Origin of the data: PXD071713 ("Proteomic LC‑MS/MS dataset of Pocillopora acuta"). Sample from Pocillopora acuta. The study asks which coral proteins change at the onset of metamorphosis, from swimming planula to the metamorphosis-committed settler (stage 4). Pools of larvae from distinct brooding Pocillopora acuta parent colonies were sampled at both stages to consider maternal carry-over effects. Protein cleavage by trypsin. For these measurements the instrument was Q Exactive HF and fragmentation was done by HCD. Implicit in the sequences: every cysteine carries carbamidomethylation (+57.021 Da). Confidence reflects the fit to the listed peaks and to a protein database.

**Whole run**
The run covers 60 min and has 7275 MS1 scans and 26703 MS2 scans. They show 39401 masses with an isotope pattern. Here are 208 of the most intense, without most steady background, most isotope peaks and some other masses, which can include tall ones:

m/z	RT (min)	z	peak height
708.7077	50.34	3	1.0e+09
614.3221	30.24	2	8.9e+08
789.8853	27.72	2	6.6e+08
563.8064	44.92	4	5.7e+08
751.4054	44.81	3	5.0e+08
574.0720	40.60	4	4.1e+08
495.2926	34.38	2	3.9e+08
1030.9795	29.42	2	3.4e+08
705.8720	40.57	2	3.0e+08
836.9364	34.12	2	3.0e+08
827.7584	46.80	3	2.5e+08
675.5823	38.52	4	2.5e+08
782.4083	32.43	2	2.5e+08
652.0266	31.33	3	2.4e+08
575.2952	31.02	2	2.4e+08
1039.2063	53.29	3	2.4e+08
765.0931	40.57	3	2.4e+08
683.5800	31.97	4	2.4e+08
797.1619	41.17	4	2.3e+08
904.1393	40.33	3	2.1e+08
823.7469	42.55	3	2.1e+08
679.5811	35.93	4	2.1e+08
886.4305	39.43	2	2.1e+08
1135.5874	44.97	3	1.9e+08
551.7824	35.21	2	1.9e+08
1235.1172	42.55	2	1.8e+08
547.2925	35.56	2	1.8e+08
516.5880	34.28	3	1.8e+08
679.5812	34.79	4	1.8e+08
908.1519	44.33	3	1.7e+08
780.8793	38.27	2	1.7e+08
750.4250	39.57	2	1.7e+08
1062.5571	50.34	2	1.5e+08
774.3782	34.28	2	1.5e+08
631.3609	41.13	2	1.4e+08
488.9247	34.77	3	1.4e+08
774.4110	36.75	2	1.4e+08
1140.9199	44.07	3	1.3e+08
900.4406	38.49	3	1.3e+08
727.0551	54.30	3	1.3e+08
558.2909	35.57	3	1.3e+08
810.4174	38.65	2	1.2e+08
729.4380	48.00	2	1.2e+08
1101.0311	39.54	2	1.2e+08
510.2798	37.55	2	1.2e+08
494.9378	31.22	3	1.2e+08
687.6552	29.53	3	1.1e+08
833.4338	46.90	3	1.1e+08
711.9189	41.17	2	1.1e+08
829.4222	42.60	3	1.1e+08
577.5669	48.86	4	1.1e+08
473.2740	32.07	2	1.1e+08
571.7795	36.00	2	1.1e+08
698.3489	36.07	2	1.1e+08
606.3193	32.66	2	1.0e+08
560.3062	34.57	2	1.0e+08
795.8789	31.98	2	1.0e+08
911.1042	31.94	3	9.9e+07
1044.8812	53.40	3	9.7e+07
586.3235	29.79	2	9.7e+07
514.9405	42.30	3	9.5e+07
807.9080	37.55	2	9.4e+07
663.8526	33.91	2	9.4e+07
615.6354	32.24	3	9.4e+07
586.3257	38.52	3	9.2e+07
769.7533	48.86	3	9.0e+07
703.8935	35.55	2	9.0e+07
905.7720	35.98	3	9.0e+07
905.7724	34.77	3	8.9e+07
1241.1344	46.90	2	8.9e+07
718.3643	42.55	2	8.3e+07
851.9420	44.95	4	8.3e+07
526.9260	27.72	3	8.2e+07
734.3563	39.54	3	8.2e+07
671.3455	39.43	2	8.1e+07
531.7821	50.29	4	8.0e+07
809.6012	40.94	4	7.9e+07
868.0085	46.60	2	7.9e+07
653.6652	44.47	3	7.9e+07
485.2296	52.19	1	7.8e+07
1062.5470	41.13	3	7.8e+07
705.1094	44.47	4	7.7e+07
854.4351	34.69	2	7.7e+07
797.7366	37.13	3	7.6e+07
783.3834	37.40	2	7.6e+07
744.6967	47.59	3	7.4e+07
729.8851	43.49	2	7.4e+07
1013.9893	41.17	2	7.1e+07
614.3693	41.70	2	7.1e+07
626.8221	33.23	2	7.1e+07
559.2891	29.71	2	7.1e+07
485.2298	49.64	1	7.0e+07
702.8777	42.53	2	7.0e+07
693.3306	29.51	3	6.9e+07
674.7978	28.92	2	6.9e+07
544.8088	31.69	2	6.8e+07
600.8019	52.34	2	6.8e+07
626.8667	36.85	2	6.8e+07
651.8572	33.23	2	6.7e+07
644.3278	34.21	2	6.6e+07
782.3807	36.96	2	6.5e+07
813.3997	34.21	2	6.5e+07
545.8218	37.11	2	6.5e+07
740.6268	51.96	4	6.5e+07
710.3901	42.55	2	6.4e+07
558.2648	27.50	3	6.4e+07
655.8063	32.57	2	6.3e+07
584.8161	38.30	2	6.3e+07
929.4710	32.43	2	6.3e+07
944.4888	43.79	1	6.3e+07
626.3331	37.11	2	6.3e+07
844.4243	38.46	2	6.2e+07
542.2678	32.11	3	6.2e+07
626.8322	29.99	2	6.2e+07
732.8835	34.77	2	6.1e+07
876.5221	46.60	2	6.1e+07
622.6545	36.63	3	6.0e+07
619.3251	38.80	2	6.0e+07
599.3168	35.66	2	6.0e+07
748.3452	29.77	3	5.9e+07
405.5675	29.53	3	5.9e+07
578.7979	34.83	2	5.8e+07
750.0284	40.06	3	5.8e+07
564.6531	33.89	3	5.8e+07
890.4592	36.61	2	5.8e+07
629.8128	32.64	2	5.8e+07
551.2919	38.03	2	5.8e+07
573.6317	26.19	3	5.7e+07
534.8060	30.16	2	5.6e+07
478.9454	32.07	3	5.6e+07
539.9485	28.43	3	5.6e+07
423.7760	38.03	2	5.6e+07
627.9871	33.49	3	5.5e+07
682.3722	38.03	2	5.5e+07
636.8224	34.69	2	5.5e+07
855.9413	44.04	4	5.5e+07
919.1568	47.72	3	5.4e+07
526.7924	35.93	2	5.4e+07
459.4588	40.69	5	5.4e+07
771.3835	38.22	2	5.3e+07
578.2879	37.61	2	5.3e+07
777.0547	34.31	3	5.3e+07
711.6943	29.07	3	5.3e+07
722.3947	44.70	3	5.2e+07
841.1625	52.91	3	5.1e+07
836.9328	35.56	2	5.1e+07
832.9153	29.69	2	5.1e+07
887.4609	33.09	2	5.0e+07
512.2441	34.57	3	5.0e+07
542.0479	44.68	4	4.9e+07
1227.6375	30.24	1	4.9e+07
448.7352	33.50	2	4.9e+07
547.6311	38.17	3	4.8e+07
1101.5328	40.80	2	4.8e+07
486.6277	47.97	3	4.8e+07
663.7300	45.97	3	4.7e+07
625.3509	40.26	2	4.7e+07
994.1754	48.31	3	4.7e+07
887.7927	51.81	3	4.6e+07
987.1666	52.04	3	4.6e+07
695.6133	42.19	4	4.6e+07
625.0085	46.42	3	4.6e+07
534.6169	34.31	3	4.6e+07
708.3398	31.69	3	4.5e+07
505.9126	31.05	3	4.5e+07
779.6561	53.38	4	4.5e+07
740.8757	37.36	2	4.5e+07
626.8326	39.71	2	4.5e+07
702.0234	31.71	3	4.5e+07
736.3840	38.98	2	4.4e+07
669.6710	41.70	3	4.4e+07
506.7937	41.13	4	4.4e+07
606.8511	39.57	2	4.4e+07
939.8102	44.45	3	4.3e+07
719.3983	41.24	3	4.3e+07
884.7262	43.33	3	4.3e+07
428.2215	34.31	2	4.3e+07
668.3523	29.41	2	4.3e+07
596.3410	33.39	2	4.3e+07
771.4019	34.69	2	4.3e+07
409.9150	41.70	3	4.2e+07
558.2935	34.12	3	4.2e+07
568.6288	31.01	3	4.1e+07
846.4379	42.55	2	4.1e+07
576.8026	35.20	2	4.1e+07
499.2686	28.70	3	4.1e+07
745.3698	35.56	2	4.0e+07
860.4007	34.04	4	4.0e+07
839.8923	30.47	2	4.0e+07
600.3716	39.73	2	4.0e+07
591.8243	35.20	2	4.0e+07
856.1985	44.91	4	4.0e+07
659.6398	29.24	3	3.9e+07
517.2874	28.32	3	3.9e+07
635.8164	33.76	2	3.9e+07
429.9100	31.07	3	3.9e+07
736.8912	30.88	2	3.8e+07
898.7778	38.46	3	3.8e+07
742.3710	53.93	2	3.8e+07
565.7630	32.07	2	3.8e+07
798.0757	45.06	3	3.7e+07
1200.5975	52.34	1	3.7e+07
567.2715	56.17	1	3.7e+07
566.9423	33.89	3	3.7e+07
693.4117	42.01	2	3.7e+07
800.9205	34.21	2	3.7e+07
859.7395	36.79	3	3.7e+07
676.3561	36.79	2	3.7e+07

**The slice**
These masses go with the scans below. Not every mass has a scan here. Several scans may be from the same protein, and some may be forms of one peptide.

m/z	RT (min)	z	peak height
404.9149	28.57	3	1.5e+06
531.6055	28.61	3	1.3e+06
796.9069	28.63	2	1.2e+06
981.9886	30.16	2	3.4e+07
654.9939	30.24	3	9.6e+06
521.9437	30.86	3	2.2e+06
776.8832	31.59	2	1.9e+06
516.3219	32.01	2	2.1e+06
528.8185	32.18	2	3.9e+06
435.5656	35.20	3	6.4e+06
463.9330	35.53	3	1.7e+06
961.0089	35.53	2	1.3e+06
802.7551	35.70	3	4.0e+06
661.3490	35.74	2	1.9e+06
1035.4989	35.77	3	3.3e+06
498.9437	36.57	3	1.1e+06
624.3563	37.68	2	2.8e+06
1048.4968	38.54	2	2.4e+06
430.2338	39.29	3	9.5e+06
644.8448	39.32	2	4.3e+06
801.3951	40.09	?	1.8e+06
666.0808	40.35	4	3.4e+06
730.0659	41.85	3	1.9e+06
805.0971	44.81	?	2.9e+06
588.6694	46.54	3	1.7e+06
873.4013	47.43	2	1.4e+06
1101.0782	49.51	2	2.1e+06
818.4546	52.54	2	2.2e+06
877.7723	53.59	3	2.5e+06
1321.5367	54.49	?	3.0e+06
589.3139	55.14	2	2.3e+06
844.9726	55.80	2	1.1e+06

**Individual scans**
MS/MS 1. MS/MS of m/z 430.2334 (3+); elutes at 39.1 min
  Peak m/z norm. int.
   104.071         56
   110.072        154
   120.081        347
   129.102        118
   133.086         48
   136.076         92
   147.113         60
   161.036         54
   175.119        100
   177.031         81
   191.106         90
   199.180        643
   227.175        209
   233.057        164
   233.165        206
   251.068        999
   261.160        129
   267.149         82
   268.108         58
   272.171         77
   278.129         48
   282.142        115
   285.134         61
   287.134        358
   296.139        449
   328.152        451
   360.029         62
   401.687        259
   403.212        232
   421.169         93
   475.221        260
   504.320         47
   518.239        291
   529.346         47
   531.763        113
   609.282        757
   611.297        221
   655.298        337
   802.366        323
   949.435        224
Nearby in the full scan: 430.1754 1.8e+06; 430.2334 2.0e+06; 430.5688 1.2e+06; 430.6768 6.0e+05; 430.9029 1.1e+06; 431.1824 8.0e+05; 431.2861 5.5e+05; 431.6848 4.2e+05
Assignment: LLIFFHDMPR
Assignment confidence: confident
Also possible: none close
Fragment assignments: 175.119 y_1, 272.171 y_2, 403.212 y_3, 518.239 y_4, 655.298 y_5, 328.152 y_5++, 802.366 y_6, 401.687 y_6++, 949.435 y_7, 475.221 y_7++, 531.763 y_8++, 227.175 b_2, 199.180 a_2, 233.165 IF-CO internal, 261.160 IF internal, 285.134 FH internal, 110.072 imm H, 120.081 imm F

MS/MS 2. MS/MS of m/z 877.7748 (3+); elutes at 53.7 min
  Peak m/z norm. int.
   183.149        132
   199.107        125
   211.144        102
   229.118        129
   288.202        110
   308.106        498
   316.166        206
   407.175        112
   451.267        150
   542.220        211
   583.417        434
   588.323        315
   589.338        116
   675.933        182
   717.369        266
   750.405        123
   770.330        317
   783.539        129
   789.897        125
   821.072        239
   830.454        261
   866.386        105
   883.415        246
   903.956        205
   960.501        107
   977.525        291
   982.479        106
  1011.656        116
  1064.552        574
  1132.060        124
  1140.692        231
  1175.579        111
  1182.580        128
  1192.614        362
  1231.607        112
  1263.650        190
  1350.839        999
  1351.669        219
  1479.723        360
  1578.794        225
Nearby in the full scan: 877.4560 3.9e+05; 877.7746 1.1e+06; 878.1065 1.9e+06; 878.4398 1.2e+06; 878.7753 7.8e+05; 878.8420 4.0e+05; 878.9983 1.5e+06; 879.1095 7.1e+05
Assignment: VAPTNNDIDIVESAQSFLEHYIR
Assignment confidence: confident
Also possible: none close
Fragment assignments: 288.202 y_2, 451.267 y_3, 588.323 y_4, 717.369 y_5, 830.454 y_6, 977.525 y_7, 1064.552 y_8, 1192.614 y_9, 1263.650 y_10, 1479.723 y_12, 1578.794 y_13, 789.897 y_13++, 903.956 y_15++, 960.501 y_16++, 1132.060 y_19++, 1182.580 y_20++, 821.072 y_21+++, 1175.579 y_9-NH3, 199.107 PT internal, 229.118 DI internal, 542.220 PTNND internal

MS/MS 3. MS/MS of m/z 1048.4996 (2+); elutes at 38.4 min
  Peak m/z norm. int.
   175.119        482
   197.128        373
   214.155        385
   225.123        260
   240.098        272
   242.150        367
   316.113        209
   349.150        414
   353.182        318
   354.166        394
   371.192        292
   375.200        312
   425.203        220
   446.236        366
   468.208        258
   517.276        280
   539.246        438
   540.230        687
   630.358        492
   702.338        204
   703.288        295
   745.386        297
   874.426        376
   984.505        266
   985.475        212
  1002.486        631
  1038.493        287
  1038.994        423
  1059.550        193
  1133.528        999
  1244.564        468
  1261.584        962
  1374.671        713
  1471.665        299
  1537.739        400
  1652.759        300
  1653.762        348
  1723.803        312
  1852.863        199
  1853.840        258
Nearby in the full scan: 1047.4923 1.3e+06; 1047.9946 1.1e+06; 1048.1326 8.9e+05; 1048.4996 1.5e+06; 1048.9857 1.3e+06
Assignment: no reliable match
Several fragments fit a peptide of similar m/z: QLEADYLQMQEDLAAAER/2 at m/z 1047.49, with 175.119 y_1, 242.150 b_2, 371.192 b_3, 375.200 y_3, 446.236 y_4, 517.276 y_5, 630.358 y_6, 745.386 y_7, 874.426 y_8, 1002.486 y_9, 1133.528 y_10, 1261.584 y_11, 1374.671 y_12, 1537.739 y_13, 1652.759 y_14, 1723.803 y_15

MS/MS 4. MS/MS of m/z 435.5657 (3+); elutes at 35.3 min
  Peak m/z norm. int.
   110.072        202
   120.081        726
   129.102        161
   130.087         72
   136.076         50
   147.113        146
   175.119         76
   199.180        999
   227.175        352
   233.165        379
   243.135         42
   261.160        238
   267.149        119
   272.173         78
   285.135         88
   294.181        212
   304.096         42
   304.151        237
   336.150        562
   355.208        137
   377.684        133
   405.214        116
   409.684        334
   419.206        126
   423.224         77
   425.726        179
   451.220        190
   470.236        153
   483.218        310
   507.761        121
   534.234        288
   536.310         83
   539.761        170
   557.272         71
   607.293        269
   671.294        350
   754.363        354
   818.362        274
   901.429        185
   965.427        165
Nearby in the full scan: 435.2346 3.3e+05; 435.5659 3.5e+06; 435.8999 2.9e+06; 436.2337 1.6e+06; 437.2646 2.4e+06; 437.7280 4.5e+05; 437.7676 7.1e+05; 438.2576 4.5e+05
Relative to scan 1, the neutral mass is about 16.00 Da heavier. Recurring here: that scan's b_2, y_1 and y_2. Moved by the same mass, divided by the ion's charge: scan 1's y_3 to 419.206, y_4 to 534.234, y_5 to 671.294, y_5++ to 336.150, y_6 to 818.362.
Assignment: LLIFFHDM(+15.99)PR
Assignment confidence: confident
Also possible: none close
Fragment assignments: 175.119 y_1, 272.173 y_2, 419.206 y_3, 534.234 y_4, 671.294 y_5, 336.150 y_5++, 818.362 y_6, 409.684 y_6++, 965.427 y_7, 483.218 y_7++, 539.761 y_8++, 227.175 b_2, 355.208 y_3-CH4SO, 470.236 y_4-CH4SO, 607.293 y_5-CH4SO, 304.151 y_5-CH4SO++, 754.363 y_6-CH4SO, 377.684 y_6-CH4SO++, 901.429 y_7-CH4SO, 451.220 y_7-CH4SO++, 507.761 y_8-CH4SO++, 199.180 a_2, 233.165 IF-CO internal, 261.160 IF internal, 285.135 FH internal, 110.072 imm H, 120.081 imm F

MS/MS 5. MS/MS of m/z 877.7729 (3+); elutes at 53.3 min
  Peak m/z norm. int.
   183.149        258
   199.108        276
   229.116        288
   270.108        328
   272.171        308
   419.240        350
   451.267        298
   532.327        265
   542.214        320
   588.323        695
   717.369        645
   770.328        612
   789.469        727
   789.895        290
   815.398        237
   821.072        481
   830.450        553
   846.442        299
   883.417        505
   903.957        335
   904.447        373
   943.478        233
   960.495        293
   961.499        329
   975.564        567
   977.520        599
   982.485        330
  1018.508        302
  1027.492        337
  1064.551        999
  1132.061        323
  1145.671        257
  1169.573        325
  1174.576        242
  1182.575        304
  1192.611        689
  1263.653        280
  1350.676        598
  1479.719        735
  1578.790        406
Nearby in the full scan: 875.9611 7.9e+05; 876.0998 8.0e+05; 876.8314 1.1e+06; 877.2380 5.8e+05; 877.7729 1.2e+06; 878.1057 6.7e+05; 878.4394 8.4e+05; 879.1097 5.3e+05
The same precursor as scan 2 and at about the same time. Shared peaks include scan 2's y_12, y_13, y_13++, y_15++, y_16++, y_19++, y_20++ and y_21+++.
Assignment: VAPTNNDIDIVESAQSFLEHYIR
Assignment confidence: confident
Also possible: none close
Fragment assignments: 451.267 y_3, 588.323 y_4, 717.369 y_5, 830.450 y_6, 977.520 y_7, 1064.551 y_8, 1192.611 y_9, 1263.653 y_10, 1350.676 y_11, 1479.719 y_12, 1578.790 y_13, 789.895 y_13++, 846.442 y_14++, 903.957 y_15++, 960.495 y_16++, 1132.061 y_19++, 1182.575 y_20++, 821.072 y_21+++, 199.108 PT internal, 229.116 DI internal

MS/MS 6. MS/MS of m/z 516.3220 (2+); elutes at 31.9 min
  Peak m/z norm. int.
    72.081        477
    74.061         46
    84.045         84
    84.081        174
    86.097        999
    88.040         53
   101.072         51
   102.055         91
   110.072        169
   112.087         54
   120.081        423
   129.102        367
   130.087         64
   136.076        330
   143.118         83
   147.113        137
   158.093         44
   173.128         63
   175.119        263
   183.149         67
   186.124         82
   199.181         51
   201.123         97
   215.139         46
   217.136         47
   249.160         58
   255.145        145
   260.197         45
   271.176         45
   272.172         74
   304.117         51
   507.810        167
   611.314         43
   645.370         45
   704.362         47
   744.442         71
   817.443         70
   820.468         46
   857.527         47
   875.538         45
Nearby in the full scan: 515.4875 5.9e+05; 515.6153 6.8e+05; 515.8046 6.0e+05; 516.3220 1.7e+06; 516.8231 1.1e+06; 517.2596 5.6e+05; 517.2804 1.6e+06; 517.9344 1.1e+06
Assignment: RLEVFVLR
Assignment confidence: confident
Also possible: none close
Fragment assignments: 175.119 y_1, 875.538 y_7, 645.370 b_5, 744.442 b_6, 857.527 b_7, 158.093 y_1-NH3, 271.176 y_2-NH3, 507.810 precursor-NH3++, 72.081 imm V, 84.045 imm E-H2O, 86.097 imm L/I, 102.055 imm E, 112.087 imm R-NH3, 120.081 imm F

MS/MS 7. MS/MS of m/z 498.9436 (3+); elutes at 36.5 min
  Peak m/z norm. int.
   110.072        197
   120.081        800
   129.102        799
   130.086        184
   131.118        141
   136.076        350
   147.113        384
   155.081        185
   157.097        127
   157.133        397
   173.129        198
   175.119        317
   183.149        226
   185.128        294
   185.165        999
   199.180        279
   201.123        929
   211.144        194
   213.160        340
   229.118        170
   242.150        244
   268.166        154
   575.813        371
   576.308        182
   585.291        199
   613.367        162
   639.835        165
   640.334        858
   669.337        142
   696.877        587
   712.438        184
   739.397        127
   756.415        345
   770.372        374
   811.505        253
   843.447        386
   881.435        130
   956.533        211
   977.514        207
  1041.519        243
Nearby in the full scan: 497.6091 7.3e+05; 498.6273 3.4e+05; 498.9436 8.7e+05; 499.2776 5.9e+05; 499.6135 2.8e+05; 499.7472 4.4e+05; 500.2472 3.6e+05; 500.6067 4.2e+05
Assignment: LVLQAFFRPM(+15.99)EK
Assignment confidence: fairly confident
Also possible: none close
Fragment assignments: 147.113 y_1, 1041.519 y_8, 585.291 y_9++, 213.160 b_2, 129.102 y_1-H2O, 130.086 y_1-NH3, 977.514 y_8-CH4SO, 185.165 a_2, 120.081 imm F

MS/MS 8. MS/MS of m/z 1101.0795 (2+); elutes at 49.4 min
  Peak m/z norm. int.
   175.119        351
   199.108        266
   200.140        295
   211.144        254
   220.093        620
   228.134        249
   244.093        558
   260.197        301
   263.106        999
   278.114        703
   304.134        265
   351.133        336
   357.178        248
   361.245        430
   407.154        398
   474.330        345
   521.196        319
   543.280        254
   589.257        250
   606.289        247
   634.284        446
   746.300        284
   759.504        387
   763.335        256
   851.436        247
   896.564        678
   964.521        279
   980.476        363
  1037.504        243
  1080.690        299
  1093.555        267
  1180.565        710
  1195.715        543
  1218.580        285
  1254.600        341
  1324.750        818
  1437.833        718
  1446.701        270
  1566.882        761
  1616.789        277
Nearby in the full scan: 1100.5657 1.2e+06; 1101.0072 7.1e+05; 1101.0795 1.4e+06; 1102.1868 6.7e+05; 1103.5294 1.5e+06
Assignment: YNENLELEDAIHTAILTLK with an M+1 precursor
Assignment confidence: confident
Also possible: none close
Fragment assignments: 260.197 y_2, 361.245 y_3, 474.330 y_4, 759.504 y_7, 896.564 y_8, 1080.690 y_10, 1195.715 y_11, 1324.750 y_12, 1437.833 y_13, 1566.882 y_14, 278.114 b_2, 407.154 b_3, 521.196 b_4, 634.284 b_5, 763.335 b_6, 746.300 b_6-NH3, 606.289 a_5, 200.140 NL-CO internal, 228.134 NL internal, 244.093 NE internal, 357.178 ENL internal

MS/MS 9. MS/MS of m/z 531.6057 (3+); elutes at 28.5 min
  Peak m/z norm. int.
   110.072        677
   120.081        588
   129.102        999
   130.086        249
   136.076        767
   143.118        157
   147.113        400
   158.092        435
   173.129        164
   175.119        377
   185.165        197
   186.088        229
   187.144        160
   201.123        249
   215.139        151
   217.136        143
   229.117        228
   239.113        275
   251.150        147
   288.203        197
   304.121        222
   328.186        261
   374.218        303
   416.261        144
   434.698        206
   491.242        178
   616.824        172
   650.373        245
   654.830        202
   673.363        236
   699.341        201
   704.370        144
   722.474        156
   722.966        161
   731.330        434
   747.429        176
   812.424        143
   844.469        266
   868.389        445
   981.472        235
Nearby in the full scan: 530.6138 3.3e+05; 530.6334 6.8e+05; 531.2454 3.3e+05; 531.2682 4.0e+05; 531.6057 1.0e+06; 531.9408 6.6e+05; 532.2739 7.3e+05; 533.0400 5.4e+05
Assignment: NAVDLVLHSEENPR
Assignment confidence: fairly confident
Also possible: none close
Fragment assignments: 175.119 y_1, 731.330 y_6, 868.389 y_7, 434.698 y_7++, 981.472 y_8, 491.242 y_8++, 654.830 y_11++, 704.370 y_12++, 186.088 b_2, 844.469 b_8-H2O, 158.092 a_2, 328.186 VDL internal, 110.072 imm H

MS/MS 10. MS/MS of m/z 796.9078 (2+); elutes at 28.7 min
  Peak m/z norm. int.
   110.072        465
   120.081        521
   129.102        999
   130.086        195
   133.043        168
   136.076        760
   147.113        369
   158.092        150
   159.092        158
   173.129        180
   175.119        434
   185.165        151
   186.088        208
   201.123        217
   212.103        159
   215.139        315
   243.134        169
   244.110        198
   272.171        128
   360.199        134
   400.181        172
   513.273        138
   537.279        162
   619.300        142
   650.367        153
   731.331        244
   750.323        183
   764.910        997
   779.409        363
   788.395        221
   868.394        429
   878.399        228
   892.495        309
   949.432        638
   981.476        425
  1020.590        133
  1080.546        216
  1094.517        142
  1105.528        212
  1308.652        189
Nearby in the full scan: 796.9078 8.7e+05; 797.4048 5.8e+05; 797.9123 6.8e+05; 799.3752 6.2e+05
Same neutral mass as scan 9, at another charge and at about the same time. The peaks in common include scan 9's b_2, y_1, y_6, y_7 and y_8.
Assignment: NAVDLVLHSEENPR
Assignment confidence: confident
Also possible: none close
Fragment assignments: 175.119 y_1, 272.171 y_2, 731.331 y_6, 868.394 y_7, 981.476 y_8, 1080.546 y_9, 1308.652 y_11, 186.088 b_2, 400.181 b_4, 513.273 b_5, 158.092 a_2, 788.395 precursor-NH3++, 110.072 imm H

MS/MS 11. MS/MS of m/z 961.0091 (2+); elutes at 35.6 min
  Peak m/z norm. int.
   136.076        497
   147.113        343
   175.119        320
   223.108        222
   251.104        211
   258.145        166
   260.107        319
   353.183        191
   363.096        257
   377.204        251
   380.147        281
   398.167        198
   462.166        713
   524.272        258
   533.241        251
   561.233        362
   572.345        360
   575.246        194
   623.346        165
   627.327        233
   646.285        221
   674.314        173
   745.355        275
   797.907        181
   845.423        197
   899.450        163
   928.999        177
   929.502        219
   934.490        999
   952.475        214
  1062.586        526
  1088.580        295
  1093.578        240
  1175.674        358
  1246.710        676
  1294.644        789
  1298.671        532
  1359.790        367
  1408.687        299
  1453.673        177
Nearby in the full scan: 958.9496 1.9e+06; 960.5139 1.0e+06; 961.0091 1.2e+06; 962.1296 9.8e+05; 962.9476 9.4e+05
Assignment: VCSDVIALKPDVVFTEK with an M+1 precursor
Assignment confidence: confident
Also possible: none close
Fragment assignments: 147.113 y_1, 377.204 y_3, 524.272 y_4, 623.346 y_5, 934.490 y_8, 1062.586 y_9, 1175.674 y_10, 1246.710 y_11, 1359.790 y_12, 260.107 b_2, 462.166 b_4, 561.233 b_5, 674.314 b_6, 745.355 b_7, 258.145 y_2-H2O, 533.241 a_5, 363.096 CSD internal

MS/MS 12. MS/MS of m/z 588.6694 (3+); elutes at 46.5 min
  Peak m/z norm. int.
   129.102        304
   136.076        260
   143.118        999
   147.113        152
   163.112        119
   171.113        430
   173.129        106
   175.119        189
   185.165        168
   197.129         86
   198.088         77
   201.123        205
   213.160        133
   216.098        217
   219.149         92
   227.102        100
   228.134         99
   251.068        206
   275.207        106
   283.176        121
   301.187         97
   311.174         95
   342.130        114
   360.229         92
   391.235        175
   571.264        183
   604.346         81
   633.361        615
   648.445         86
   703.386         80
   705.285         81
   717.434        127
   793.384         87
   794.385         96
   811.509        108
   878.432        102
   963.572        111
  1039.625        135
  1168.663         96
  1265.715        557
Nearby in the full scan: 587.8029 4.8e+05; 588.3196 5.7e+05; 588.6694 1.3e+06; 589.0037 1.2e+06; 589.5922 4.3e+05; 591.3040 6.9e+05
Assignment: GLAGSLPEDLYFLIKK
Assignment confidence: confident
Also possible: none close
Fragment assignments: 147.113 y_1, 275.207 y_2, 648.445 y_5, 811.509 y_6, 1039.625 y_8, 1168.663 y_9, 1265.715 y_10, 633.361 y_10++, 171.113 b_2, 129.102 y_1-H2O, 143.118 a_2, 173.129 SL-CO internal, 198.088 AGS-H2O internal, 201.123 SL internal, 216.098 AGS internal, 227.102 PE internal, 342.130 PED internal, 136.076 imm Y

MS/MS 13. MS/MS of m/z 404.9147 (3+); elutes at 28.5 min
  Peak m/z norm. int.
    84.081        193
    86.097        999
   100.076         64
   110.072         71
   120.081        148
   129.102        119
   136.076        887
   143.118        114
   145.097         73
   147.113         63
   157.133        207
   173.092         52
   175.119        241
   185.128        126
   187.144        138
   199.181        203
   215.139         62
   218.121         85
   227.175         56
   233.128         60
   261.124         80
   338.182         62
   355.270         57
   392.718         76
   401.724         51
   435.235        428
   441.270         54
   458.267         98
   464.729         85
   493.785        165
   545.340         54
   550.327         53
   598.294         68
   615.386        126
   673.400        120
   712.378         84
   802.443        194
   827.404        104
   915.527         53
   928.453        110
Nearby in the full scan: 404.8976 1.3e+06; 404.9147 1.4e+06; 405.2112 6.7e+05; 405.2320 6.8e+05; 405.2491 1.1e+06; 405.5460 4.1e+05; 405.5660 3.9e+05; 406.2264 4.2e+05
Assignment: ILALEQELKR
Assignment confidence: confident
Also possible: none close
Fragment assignments: 175.119 y_1, 545.340 y_4, 673.400 y_5, 802.443 y_6, 401.724 y_6++, 915.527 y_7, 458.267 y_7++, 493.785 y_8++, 550.327 y_9++, 227.175 b_2, 392.718 y_6-H2O++, 199.181 a_2, 84.081 imm K-NH3, 86.097 imm L/I

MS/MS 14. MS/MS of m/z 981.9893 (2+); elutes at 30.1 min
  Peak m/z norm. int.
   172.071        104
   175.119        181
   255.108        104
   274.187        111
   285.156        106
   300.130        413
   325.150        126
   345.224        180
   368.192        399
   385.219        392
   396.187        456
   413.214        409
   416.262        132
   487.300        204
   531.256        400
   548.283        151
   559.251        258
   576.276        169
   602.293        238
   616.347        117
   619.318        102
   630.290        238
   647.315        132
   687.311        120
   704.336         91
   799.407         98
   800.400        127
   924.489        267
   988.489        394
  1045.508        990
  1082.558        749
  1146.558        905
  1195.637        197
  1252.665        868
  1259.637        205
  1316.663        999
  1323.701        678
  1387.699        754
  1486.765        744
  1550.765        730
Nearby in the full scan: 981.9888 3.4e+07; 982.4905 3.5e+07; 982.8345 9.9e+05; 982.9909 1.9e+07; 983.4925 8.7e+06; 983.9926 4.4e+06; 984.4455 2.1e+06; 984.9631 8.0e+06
Assignment: RSPEFSLNGNRQESSVR
Assignment confidence: fairly confident
Also possible: none close
Fragment assignments: 175.119 y_1, 274.187 y_2, 1146.558 y_10, 1259.637 y_11, 704.336 b_6, 988.489 b_9, 687.311 b_6-NH3, 799.407 b_7-H2O, 800.400 b_7-NH3

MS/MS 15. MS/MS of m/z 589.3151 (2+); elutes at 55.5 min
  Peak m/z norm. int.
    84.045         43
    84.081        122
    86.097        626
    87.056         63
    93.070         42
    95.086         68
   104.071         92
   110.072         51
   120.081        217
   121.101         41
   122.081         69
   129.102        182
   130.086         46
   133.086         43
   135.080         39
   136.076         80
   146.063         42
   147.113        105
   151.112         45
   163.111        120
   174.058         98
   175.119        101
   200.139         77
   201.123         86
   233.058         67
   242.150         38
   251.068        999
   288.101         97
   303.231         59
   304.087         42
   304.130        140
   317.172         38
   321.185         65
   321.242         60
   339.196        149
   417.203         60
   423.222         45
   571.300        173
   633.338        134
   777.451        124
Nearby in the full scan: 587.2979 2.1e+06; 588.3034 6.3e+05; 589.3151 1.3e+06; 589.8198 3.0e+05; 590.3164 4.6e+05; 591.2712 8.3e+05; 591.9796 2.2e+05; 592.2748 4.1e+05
Assignment: (+42.01)-MNLGAILFEK
Assignment confidence: confident
Also possible: none close
Fragment assignments: 147.113 y_1, 423.222 y_3, 777.451 y_7, 174.058 b_1, 288.101 b_2, 129.102 y_1-H2O, 130.086 y_1-NH3, 146.063 a_1, 242.150 LGA internal, 84.045 imm E-H2O, 84.081 imm K-NH3, 86.097 imm L/I, 87.056 imm N, 120.081 imm F

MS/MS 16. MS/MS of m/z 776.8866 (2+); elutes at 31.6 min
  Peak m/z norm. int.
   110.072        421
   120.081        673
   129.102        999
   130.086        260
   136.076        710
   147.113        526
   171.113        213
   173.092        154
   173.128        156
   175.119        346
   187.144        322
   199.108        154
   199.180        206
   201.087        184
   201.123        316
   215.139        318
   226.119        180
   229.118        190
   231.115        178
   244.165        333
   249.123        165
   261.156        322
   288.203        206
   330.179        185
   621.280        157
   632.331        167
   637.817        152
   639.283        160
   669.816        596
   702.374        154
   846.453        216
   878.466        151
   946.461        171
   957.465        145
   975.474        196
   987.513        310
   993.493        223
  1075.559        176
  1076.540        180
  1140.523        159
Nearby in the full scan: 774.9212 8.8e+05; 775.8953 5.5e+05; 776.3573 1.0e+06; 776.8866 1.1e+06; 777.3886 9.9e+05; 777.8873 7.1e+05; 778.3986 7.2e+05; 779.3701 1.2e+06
Assignment: ITPTM(+15.99)DFVELENK
Assignment confidence: fairly confident
Also possible: none close
Fragment assignments: 147.113 y_1, 261.156 y_2, 632.331 y_5, 878.466 y_7, 993.493 y_8, 1140.523 y_9, 669.816 y_11++, 215.139 b_2, 129.102 y_1-H2O, 130.086 y_1-NH3, 975.474 y_8-H2O, 637.817 y_11-CH4SO++, 187.144 a_2, 120.081 imm F

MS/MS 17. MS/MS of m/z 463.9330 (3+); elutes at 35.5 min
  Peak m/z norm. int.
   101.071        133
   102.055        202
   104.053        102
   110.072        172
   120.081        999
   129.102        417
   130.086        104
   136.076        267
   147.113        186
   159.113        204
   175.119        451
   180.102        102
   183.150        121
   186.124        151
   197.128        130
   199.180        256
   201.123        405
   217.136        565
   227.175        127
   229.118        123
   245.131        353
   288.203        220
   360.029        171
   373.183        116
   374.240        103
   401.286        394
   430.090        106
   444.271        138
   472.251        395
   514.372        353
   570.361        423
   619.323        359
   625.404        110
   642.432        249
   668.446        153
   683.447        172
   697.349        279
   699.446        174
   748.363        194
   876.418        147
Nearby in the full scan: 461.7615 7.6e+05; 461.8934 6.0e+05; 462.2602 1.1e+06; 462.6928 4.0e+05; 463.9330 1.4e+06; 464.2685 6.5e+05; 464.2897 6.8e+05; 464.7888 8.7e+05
Assignment: SREVFEQLLLR
Assignment confidence: confident
Also possible: none close
Fragment assignments: 175.119 y_1, 288.203 y_2, 401.286 y_3, 514.372 y_4, 642.432 y_5, 373.183 b_3, 472.251 b_4, 619.323 b_5, 748.363 b_6, 876.418 b_7, 625.404 y_5-NH3, 199.180 LL-CO internal, 201.123 EV-CO internal, 227.175 LL internal, 229.118 EV internal, 101.071 imm Q, 102.055 imm E, 120.081 imm F

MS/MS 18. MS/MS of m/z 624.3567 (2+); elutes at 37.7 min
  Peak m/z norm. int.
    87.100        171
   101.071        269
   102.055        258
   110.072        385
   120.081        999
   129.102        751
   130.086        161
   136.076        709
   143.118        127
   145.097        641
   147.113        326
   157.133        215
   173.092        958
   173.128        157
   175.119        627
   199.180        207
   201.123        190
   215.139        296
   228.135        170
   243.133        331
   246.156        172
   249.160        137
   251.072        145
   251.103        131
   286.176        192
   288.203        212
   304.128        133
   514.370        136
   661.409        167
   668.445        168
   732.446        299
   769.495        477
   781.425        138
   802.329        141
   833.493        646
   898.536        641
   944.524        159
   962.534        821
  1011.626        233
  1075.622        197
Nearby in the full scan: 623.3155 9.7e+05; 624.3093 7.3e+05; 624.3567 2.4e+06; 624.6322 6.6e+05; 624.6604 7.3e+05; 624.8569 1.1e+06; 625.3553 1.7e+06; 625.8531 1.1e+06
Assignment: TAIETAM(+15.99)LLLR
Assignment confidence: confident
Also possible: none close
Fragment assignments: 175.119 y_1, 288.203 y_2, 514.370 y_4, 661.409 y_5, 732.446 y_6, 833.493 y_7, 962.534 y_8, 1075.622 y_9, 173.092 b_2, 286.176 b_3, 668.445 y_6-CH4SO, 769.495 y_7-CH4SO, 898.536 y_8-CH4SO, 944.524 y_8-H2O, 1011.626 y_9-CH4SO, 145.097 a_2, 102.055 imm E

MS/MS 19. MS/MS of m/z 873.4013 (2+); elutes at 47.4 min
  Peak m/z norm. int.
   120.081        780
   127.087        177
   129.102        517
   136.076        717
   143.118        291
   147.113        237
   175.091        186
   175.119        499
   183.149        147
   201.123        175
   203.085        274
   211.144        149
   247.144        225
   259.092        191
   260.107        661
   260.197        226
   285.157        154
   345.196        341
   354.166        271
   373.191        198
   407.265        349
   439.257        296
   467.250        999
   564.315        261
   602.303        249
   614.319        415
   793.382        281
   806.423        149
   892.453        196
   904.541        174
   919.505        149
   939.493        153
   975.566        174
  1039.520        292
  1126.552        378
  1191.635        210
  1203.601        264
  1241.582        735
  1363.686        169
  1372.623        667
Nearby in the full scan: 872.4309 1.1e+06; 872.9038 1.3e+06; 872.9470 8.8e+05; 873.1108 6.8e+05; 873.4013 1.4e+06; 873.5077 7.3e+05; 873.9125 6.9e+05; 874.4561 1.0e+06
Assignment: AMGIM(+15.99)NSFVNDVFER
Assignment confidence: fairly confident
Also possible: none close
Fragment assignments: 175.119 y_1, 203.085 b_2, 260.107 b_3, 373.191 b_4, 175.091 a_2, 345.196 a_4, 120.081 imm F

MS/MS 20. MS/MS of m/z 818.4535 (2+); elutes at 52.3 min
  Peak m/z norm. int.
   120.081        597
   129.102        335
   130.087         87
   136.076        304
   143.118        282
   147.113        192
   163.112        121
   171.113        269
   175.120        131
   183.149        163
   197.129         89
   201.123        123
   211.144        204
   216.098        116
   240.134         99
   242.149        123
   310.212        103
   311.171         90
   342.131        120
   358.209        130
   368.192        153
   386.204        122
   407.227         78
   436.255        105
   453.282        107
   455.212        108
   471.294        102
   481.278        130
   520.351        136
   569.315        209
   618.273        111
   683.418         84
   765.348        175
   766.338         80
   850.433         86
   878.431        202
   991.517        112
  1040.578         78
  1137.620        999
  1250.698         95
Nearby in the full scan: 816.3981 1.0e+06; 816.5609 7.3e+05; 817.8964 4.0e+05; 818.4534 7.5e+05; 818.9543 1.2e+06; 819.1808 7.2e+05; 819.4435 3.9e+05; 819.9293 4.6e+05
Compared with scan 12, the neutral mass is about 128.09 Da lighter. The peaks in common include scan 12's b_2 and y_1. Moved by the same mass, divided by the ion's charge: scan 12's y_5 to 520.351 (y_4 here), y_6 to 683.418 (y_5 here), y_9 to 1040.578 (y_8 here), y_10 to 1137.620 (y_9 here), y_10++ to 569.315 (y_9++ here).
Assignment: GLAGSLPEDLYFLIK
Assignment confidence: confident
Also possible: none close
Fragment assignments: 147.113 y_1, 520.351 y_4, 683.418 y_5, 1040.578 y_8, 1137.620 y_9, 569.315 y_9++, 1250.698 y_10, 171.113 b_2, 242.149 b_3, 386.204 b_5, 129.102 y_1-H2O, 130.087 y_1-NH3, 368.192 b_5-H2O, 481.278 b_6-H2O, 143.118 a_2, 358.209 a_5, 183.149 LP-CO internal, 201.123 SL internal, 211.144 LP internal, 216.098 AGS internal, 342.131 PED internal, 455.212 LPED internal, 618.273 PEDLY internal, 765.348 PEDLYF internal, 120.081 imm F, 136.076 imm Y

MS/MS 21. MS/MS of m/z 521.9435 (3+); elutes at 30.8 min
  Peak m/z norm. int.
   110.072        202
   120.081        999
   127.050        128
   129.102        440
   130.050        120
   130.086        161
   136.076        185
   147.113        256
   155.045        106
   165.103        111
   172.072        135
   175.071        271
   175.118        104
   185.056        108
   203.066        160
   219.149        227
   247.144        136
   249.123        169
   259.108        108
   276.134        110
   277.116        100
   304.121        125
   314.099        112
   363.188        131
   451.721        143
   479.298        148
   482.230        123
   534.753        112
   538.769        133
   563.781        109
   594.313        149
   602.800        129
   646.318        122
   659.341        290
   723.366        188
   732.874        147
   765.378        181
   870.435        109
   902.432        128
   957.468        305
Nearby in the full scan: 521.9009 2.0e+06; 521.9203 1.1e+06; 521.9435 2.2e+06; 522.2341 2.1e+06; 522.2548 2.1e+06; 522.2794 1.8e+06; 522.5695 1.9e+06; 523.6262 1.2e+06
Assignment: VFLQLSVDSEDRR
Assignment confidence: confident
Also possible: none close
Fragment assignments: 175.118 y_1, 482.230 y_8++, 538.769 y_9++, 602.800 y_10++, 659.341 y_11++, 732.874 y_12++, 247.144 b_2, 219.149 a_2, 120.081 imm F
Another precursor seems to contribute: DSEFQSFEDFGKK/3 at m/z 521.90, with 147.113 y_1, 203.066 b_2, 479.298 y_4, 723.366 y_6, 870.435 y_7, 957.468 y_8

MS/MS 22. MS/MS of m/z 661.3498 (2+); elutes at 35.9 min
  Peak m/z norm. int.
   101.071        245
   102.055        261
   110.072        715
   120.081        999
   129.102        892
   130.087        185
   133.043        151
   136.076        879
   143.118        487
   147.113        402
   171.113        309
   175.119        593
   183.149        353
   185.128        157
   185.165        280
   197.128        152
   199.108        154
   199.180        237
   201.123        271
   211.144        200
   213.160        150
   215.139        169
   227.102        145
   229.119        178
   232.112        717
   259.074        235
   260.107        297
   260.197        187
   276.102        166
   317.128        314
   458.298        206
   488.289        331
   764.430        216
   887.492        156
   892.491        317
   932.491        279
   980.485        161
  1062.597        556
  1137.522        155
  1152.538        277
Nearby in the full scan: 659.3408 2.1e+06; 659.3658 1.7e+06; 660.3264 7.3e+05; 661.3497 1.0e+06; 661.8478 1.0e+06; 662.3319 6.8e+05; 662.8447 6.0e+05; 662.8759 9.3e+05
Assignment: CVGIQYIEAIR
Assignment confidence: confident
Also possible: none close
Fragment assignments: 175.119 y_1, 488.289 y_4, 764.430 y_6, 892.491 y_7, 1062.597 y_9, 260.107 b_2, 317.128 b_3, 133.043 a_1, 232.112 a_2, 101.071 imm Q, 102.055 imm E, 136.076 imm Y

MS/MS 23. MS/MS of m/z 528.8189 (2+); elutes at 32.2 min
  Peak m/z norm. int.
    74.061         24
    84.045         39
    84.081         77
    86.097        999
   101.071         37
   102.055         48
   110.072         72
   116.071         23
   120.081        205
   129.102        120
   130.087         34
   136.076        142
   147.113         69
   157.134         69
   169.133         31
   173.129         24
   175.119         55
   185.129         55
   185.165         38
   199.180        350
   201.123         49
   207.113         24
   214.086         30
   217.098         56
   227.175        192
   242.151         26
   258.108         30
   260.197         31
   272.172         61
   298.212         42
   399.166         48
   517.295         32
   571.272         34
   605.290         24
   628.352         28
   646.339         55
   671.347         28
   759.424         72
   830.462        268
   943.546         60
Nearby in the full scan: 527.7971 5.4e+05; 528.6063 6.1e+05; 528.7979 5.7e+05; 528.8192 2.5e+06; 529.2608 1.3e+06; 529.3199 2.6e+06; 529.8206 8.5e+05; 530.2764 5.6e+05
Compared with scan 13, this peptide measures about 156.10 Da lighter. Shared peaks include that scan's b_2. Shifted by that mass: that scan's y_5 to 517.295 (y_4 here), y_6 to 646.339 (y_5 here), y_7 to 759.424 (y_6 here).
Assignment: ILALEQELK
Assignment confidence: confident
Also possible: none close
Fragment assignments: 147.113 y_1, 260.197 y_2, 517.295 y_4, 646.339 y_5, 759.424 y_6, 830.462 y_7, 943.546 y_8, 227.175 b_2, 298.212 b_3, 129.102 y_1-H2O, 130.087 y_1-NH3, 199.180 a_2, 157.134 LA-CO internal, 185.129 LA internal, 258.108 EQ internal, 84.045 imm E-H2O, 84.081 imm K-NH3, 86.097 imm L/I, 101.071 imm Q, 102.055 imm E

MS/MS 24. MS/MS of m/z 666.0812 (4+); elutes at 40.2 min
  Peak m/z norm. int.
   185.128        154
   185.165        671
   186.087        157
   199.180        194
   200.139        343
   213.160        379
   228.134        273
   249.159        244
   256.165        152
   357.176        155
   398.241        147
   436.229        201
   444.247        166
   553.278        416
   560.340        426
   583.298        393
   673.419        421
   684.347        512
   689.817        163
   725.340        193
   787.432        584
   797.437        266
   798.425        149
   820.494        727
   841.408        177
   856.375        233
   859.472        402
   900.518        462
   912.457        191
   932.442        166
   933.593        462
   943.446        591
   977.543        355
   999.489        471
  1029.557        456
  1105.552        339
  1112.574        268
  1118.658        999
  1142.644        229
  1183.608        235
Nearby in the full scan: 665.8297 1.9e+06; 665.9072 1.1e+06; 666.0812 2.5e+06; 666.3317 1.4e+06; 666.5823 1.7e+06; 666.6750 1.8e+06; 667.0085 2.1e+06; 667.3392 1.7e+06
Assignment: VAEAFHNLSHAYHALSDLTFNFR with an M+1 precursor
Assignment confidence: fairly confident
Also possible: none close
Fragment assignments: 436.229 y_3, 583.298 y_4, 684.347 y_5, 797.437 y_6, 912.457 y_7, 999.489 y_8, 1112.574 y_9, 1183.608 y_10, 932.442 b_17++

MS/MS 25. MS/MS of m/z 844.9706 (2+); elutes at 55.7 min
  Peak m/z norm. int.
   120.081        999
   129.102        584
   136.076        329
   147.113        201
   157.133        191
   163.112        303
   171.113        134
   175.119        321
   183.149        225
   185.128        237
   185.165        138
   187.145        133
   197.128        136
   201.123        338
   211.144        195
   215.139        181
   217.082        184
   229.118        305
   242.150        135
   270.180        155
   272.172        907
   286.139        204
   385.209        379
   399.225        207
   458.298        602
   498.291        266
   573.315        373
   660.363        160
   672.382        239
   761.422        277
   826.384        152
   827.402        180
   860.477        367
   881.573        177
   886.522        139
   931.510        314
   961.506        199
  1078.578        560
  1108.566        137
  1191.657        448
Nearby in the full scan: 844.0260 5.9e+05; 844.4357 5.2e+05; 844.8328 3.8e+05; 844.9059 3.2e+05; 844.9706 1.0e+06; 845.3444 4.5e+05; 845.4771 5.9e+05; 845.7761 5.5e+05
Assignment: IDLGVIFASLSDPTLK
Assignment confidence: fairly confident
Also possible: none close
Fragment assignments: 147.113 y_1, 458.298 y_4, 573.315 y_5, 660.363 y_6, 860.477 y_8, 931.510 y_9, 1078.578 y_10, 1191.657 y_11, 229.118 b_2, 399.225 b_4, 498.291 b_5, 129.102 y_1-H2O, 201.123 a_2, 171.113 LG internal, 187.145 TL-CO internal, 197.128 TL-H2O internal, 215.139 TL internal, 270.180 LGV internal, 286.139 DLG internal, 385.209 DLGV internal, 120.081 imm F

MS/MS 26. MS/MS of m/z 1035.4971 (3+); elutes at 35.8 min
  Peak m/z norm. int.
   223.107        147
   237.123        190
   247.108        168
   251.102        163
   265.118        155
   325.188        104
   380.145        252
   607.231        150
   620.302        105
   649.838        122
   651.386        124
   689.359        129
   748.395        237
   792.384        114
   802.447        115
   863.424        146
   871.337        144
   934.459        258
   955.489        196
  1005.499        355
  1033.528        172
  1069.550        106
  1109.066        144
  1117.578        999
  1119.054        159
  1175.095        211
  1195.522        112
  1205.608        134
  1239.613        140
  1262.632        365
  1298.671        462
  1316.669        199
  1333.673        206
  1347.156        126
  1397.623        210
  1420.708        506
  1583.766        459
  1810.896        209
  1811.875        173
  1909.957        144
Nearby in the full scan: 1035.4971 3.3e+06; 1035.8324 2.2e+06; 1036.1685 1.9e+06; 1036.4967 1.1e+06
Assignment: YTFGGTEDPAGVVNIYSAGSLAADKNNSSAK
Assignment confidence: confident
Also possible: none close
Fragment assignments: 620.302 y_6, 748.395 y_7, 863.424 y_8, 934.459 y_9, 1005.499 y_10, 1205.608 y_12, 1262.632 y_13, 1333.673 y_14, 1420.708 y_15, 1583.766 y_16, 792.384 y_16++, 1810.896 y_18, 1909.957 y_19, 955.489 y_19++, 1033.528 y_21++, 1117.578 y_23++, 1175.095 y_24++, 1239.613 y_25++, 1347.156 y_28++, 265.118 b_2, 871.337 b_8, 1195.522 b_12, 1109.066 y_23-NH3++, 247.108 b_2-H2O, 237.123 a_2, 223.107 YS-CO internal, 251.102 YS internal, 325.188 PAGV internal

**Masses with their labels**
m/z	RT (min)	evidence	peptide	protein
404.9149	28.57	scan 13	ILALEQELKR	cGMP-dependent protein kinase (A0A3M6UYC1)
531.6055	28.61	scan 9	NAVDLVLHSEENPR	Large proline-rich protein BAG6 (A0AAU9VM23)
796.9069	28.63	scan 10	NAVDLVLHSEENPR	Large proline-rich protein BAG6 (A0AAU9VM23)
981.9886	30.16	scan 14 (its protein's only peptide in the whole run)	RSPEFSLNGNRQESSVR	CAP-Gly domain-containing protein (A0A3M6V2N2) (rests on one peptide)
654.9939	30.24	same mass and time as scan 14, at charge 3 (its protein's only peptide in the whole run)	RSPEFSLNGNRQESSVR	CAP-Gly domain-containing protein (A0A3M6V2N2) (rests on one peptide)
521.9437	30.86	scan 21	VFLQLSVDSEDRR	Fibrillin-1 (A0A3M6UYT4)
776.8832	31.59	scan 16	ITPTM(+15.99)DFVELENK	N-acyl-aliphatic-L-amino acid amidohydrolase (A0A3M6TU21)
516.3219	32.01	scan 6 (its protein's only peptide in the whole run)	RLEVFVLR	PKD domain-containing protein (A0A3M6US77) (rests on one peptide)
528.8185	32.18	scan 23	ILALEQELK	cGMP-dependent protein kinase (A0A3M6UYC1)
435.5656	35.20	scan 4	LLIFFHDM(+15.99)PR	L-dopachrome isomerase (A0A3M6V526)
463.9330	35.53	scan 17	SREVFEQLLLR	Large proline-rich protein BAG6 (A0AAU9VM23)
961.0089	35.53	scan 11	VCSDVIALKPDVVFTEK with an M+1 precursor	T-complex protein 1 subunit gamma (A0A3M6UR08)
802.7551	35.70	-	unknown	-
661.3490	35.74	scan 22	CVGIQYIEAIR	N-acyl-aliphatic-L-amino acid amidohydrolase (A0A3M6TU21)
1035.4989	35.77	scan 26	YTFGGTEDPAGVVNIYSAGSLAADKNNSSAK	L-dopachrome isomerase (A0A3M6V526)
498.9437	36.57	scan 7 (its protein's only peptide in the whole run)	LVLQAFFRPM(+15.99)EK	UBX domain-containing protein (A0A3M6UW06) (rests on one peptide)
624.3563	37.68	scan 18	TAIETAM(+15.99)LLLR	T-complex protein 1 subunit gamma (A0A3M6UR08)
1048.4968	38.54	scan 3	unknown	-
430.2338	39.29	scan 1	LLIFFHDMPR	L-dopachrome isomerase (A0A3M6V526)
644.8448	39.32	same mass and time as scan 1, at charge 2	LLIFFHDMPR	L-dopachrome isomerase (A0A3M6V526)
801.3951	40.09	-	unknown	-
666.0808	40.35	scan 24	VAEAFHNLSHAYHALSDLTFNFR with an M+1 precursor	Large proline-rich protein BAG6 (A0AAU9VM23)
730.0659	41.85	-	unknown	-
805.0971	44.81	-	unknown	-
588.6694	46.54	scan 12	GLAGSLPEDLYFLIKK	Small ribosomal subunit protein uS15 (A0A3M6TM37)
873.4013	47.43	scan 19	AMGIM(+15.99)NSFVNDVFER	a variant or close relative of Histone H4 (A0AAU9X4D2)
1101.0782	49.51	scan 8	YNENLELEDAIHTAILTLK with an M+1 precursor	Proteasome subunit alpha type (A0A3M6TM92)
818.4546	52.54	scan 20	GLAGSLPEDLYFLIK	Small ribosomal subunit protein uS15 (A0A3M6TM37)
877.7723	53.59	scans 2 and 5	VAPTNNDIDIVESAQSFLEHYIR	Large proline-rich protein BAG6 (A0AAU9VM23)
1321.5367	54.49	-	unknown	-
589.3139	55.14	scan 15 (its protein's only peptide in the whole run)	(+42.01)-MNLGAILFEK	F-box domain-containing protein (A0A3M6TB92) (rests on one peptide)
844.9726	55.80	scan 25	IDLGVIFASLSDPTLK	Fibrillin-1 (A0A3M6UYT4)

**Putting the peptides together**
- Scans 1, 4 and 26: 2 peptides of L-dopachrome isomerase (pdam_00014195, A0A3M6V526, Pocillopora damicornis). These scans cover residues 46-76 and 93-102 of its 114 residues.
- Scans 2, 5, 9, 10, 17 and 24: 4 peptides of Large proline-rich protein BAG6 (PMEA_00010947, A0AAU9VM23, Pocillopora meandrina). These scans cover residues 276-298, 843-879 and 931-941 of its 1181 residues.
- Scans 11 and 18: 2 peptides of T-complex protein 1 subunit gamma (pdam_00010400, A0A3M6UR08, Pocillopora damicornis). These scans cover residues 127-143 and 357-367 of its 396 residues.
- Scans 12 and 20: 2 peptides of Small ribosomal subunit protein uS15 (pdam_00004898, A0A3M6TM37, Pocillopora damicornis). These scans cover residues 674-689 of its 735 residues.
- Scans 13 and 23: 2 peptides of cGMP-dependent protein kinase (pdam_00006435, A0A3M6UYC1, Pocillopora damicornis). These scans cover residues 52-61 of its 702 residues.
- Scans 16 and 22: 2 peptides of N-acyl-aliphatic-L-amino acid amidohydrolase (pdam_00016343, A0A3M6TU21, Pocillopora damicornis). These scans cover residues 121-131 and 244-256 of its 371 residues.
- Scans 21 and 25: 2 peptides of Fibrillin-1 (pdam_00014477, A0A3M6UYT4, Pocillopora damicornis). These scans cover residues 2669-2684 and 3091-3103 of its 3270 residues.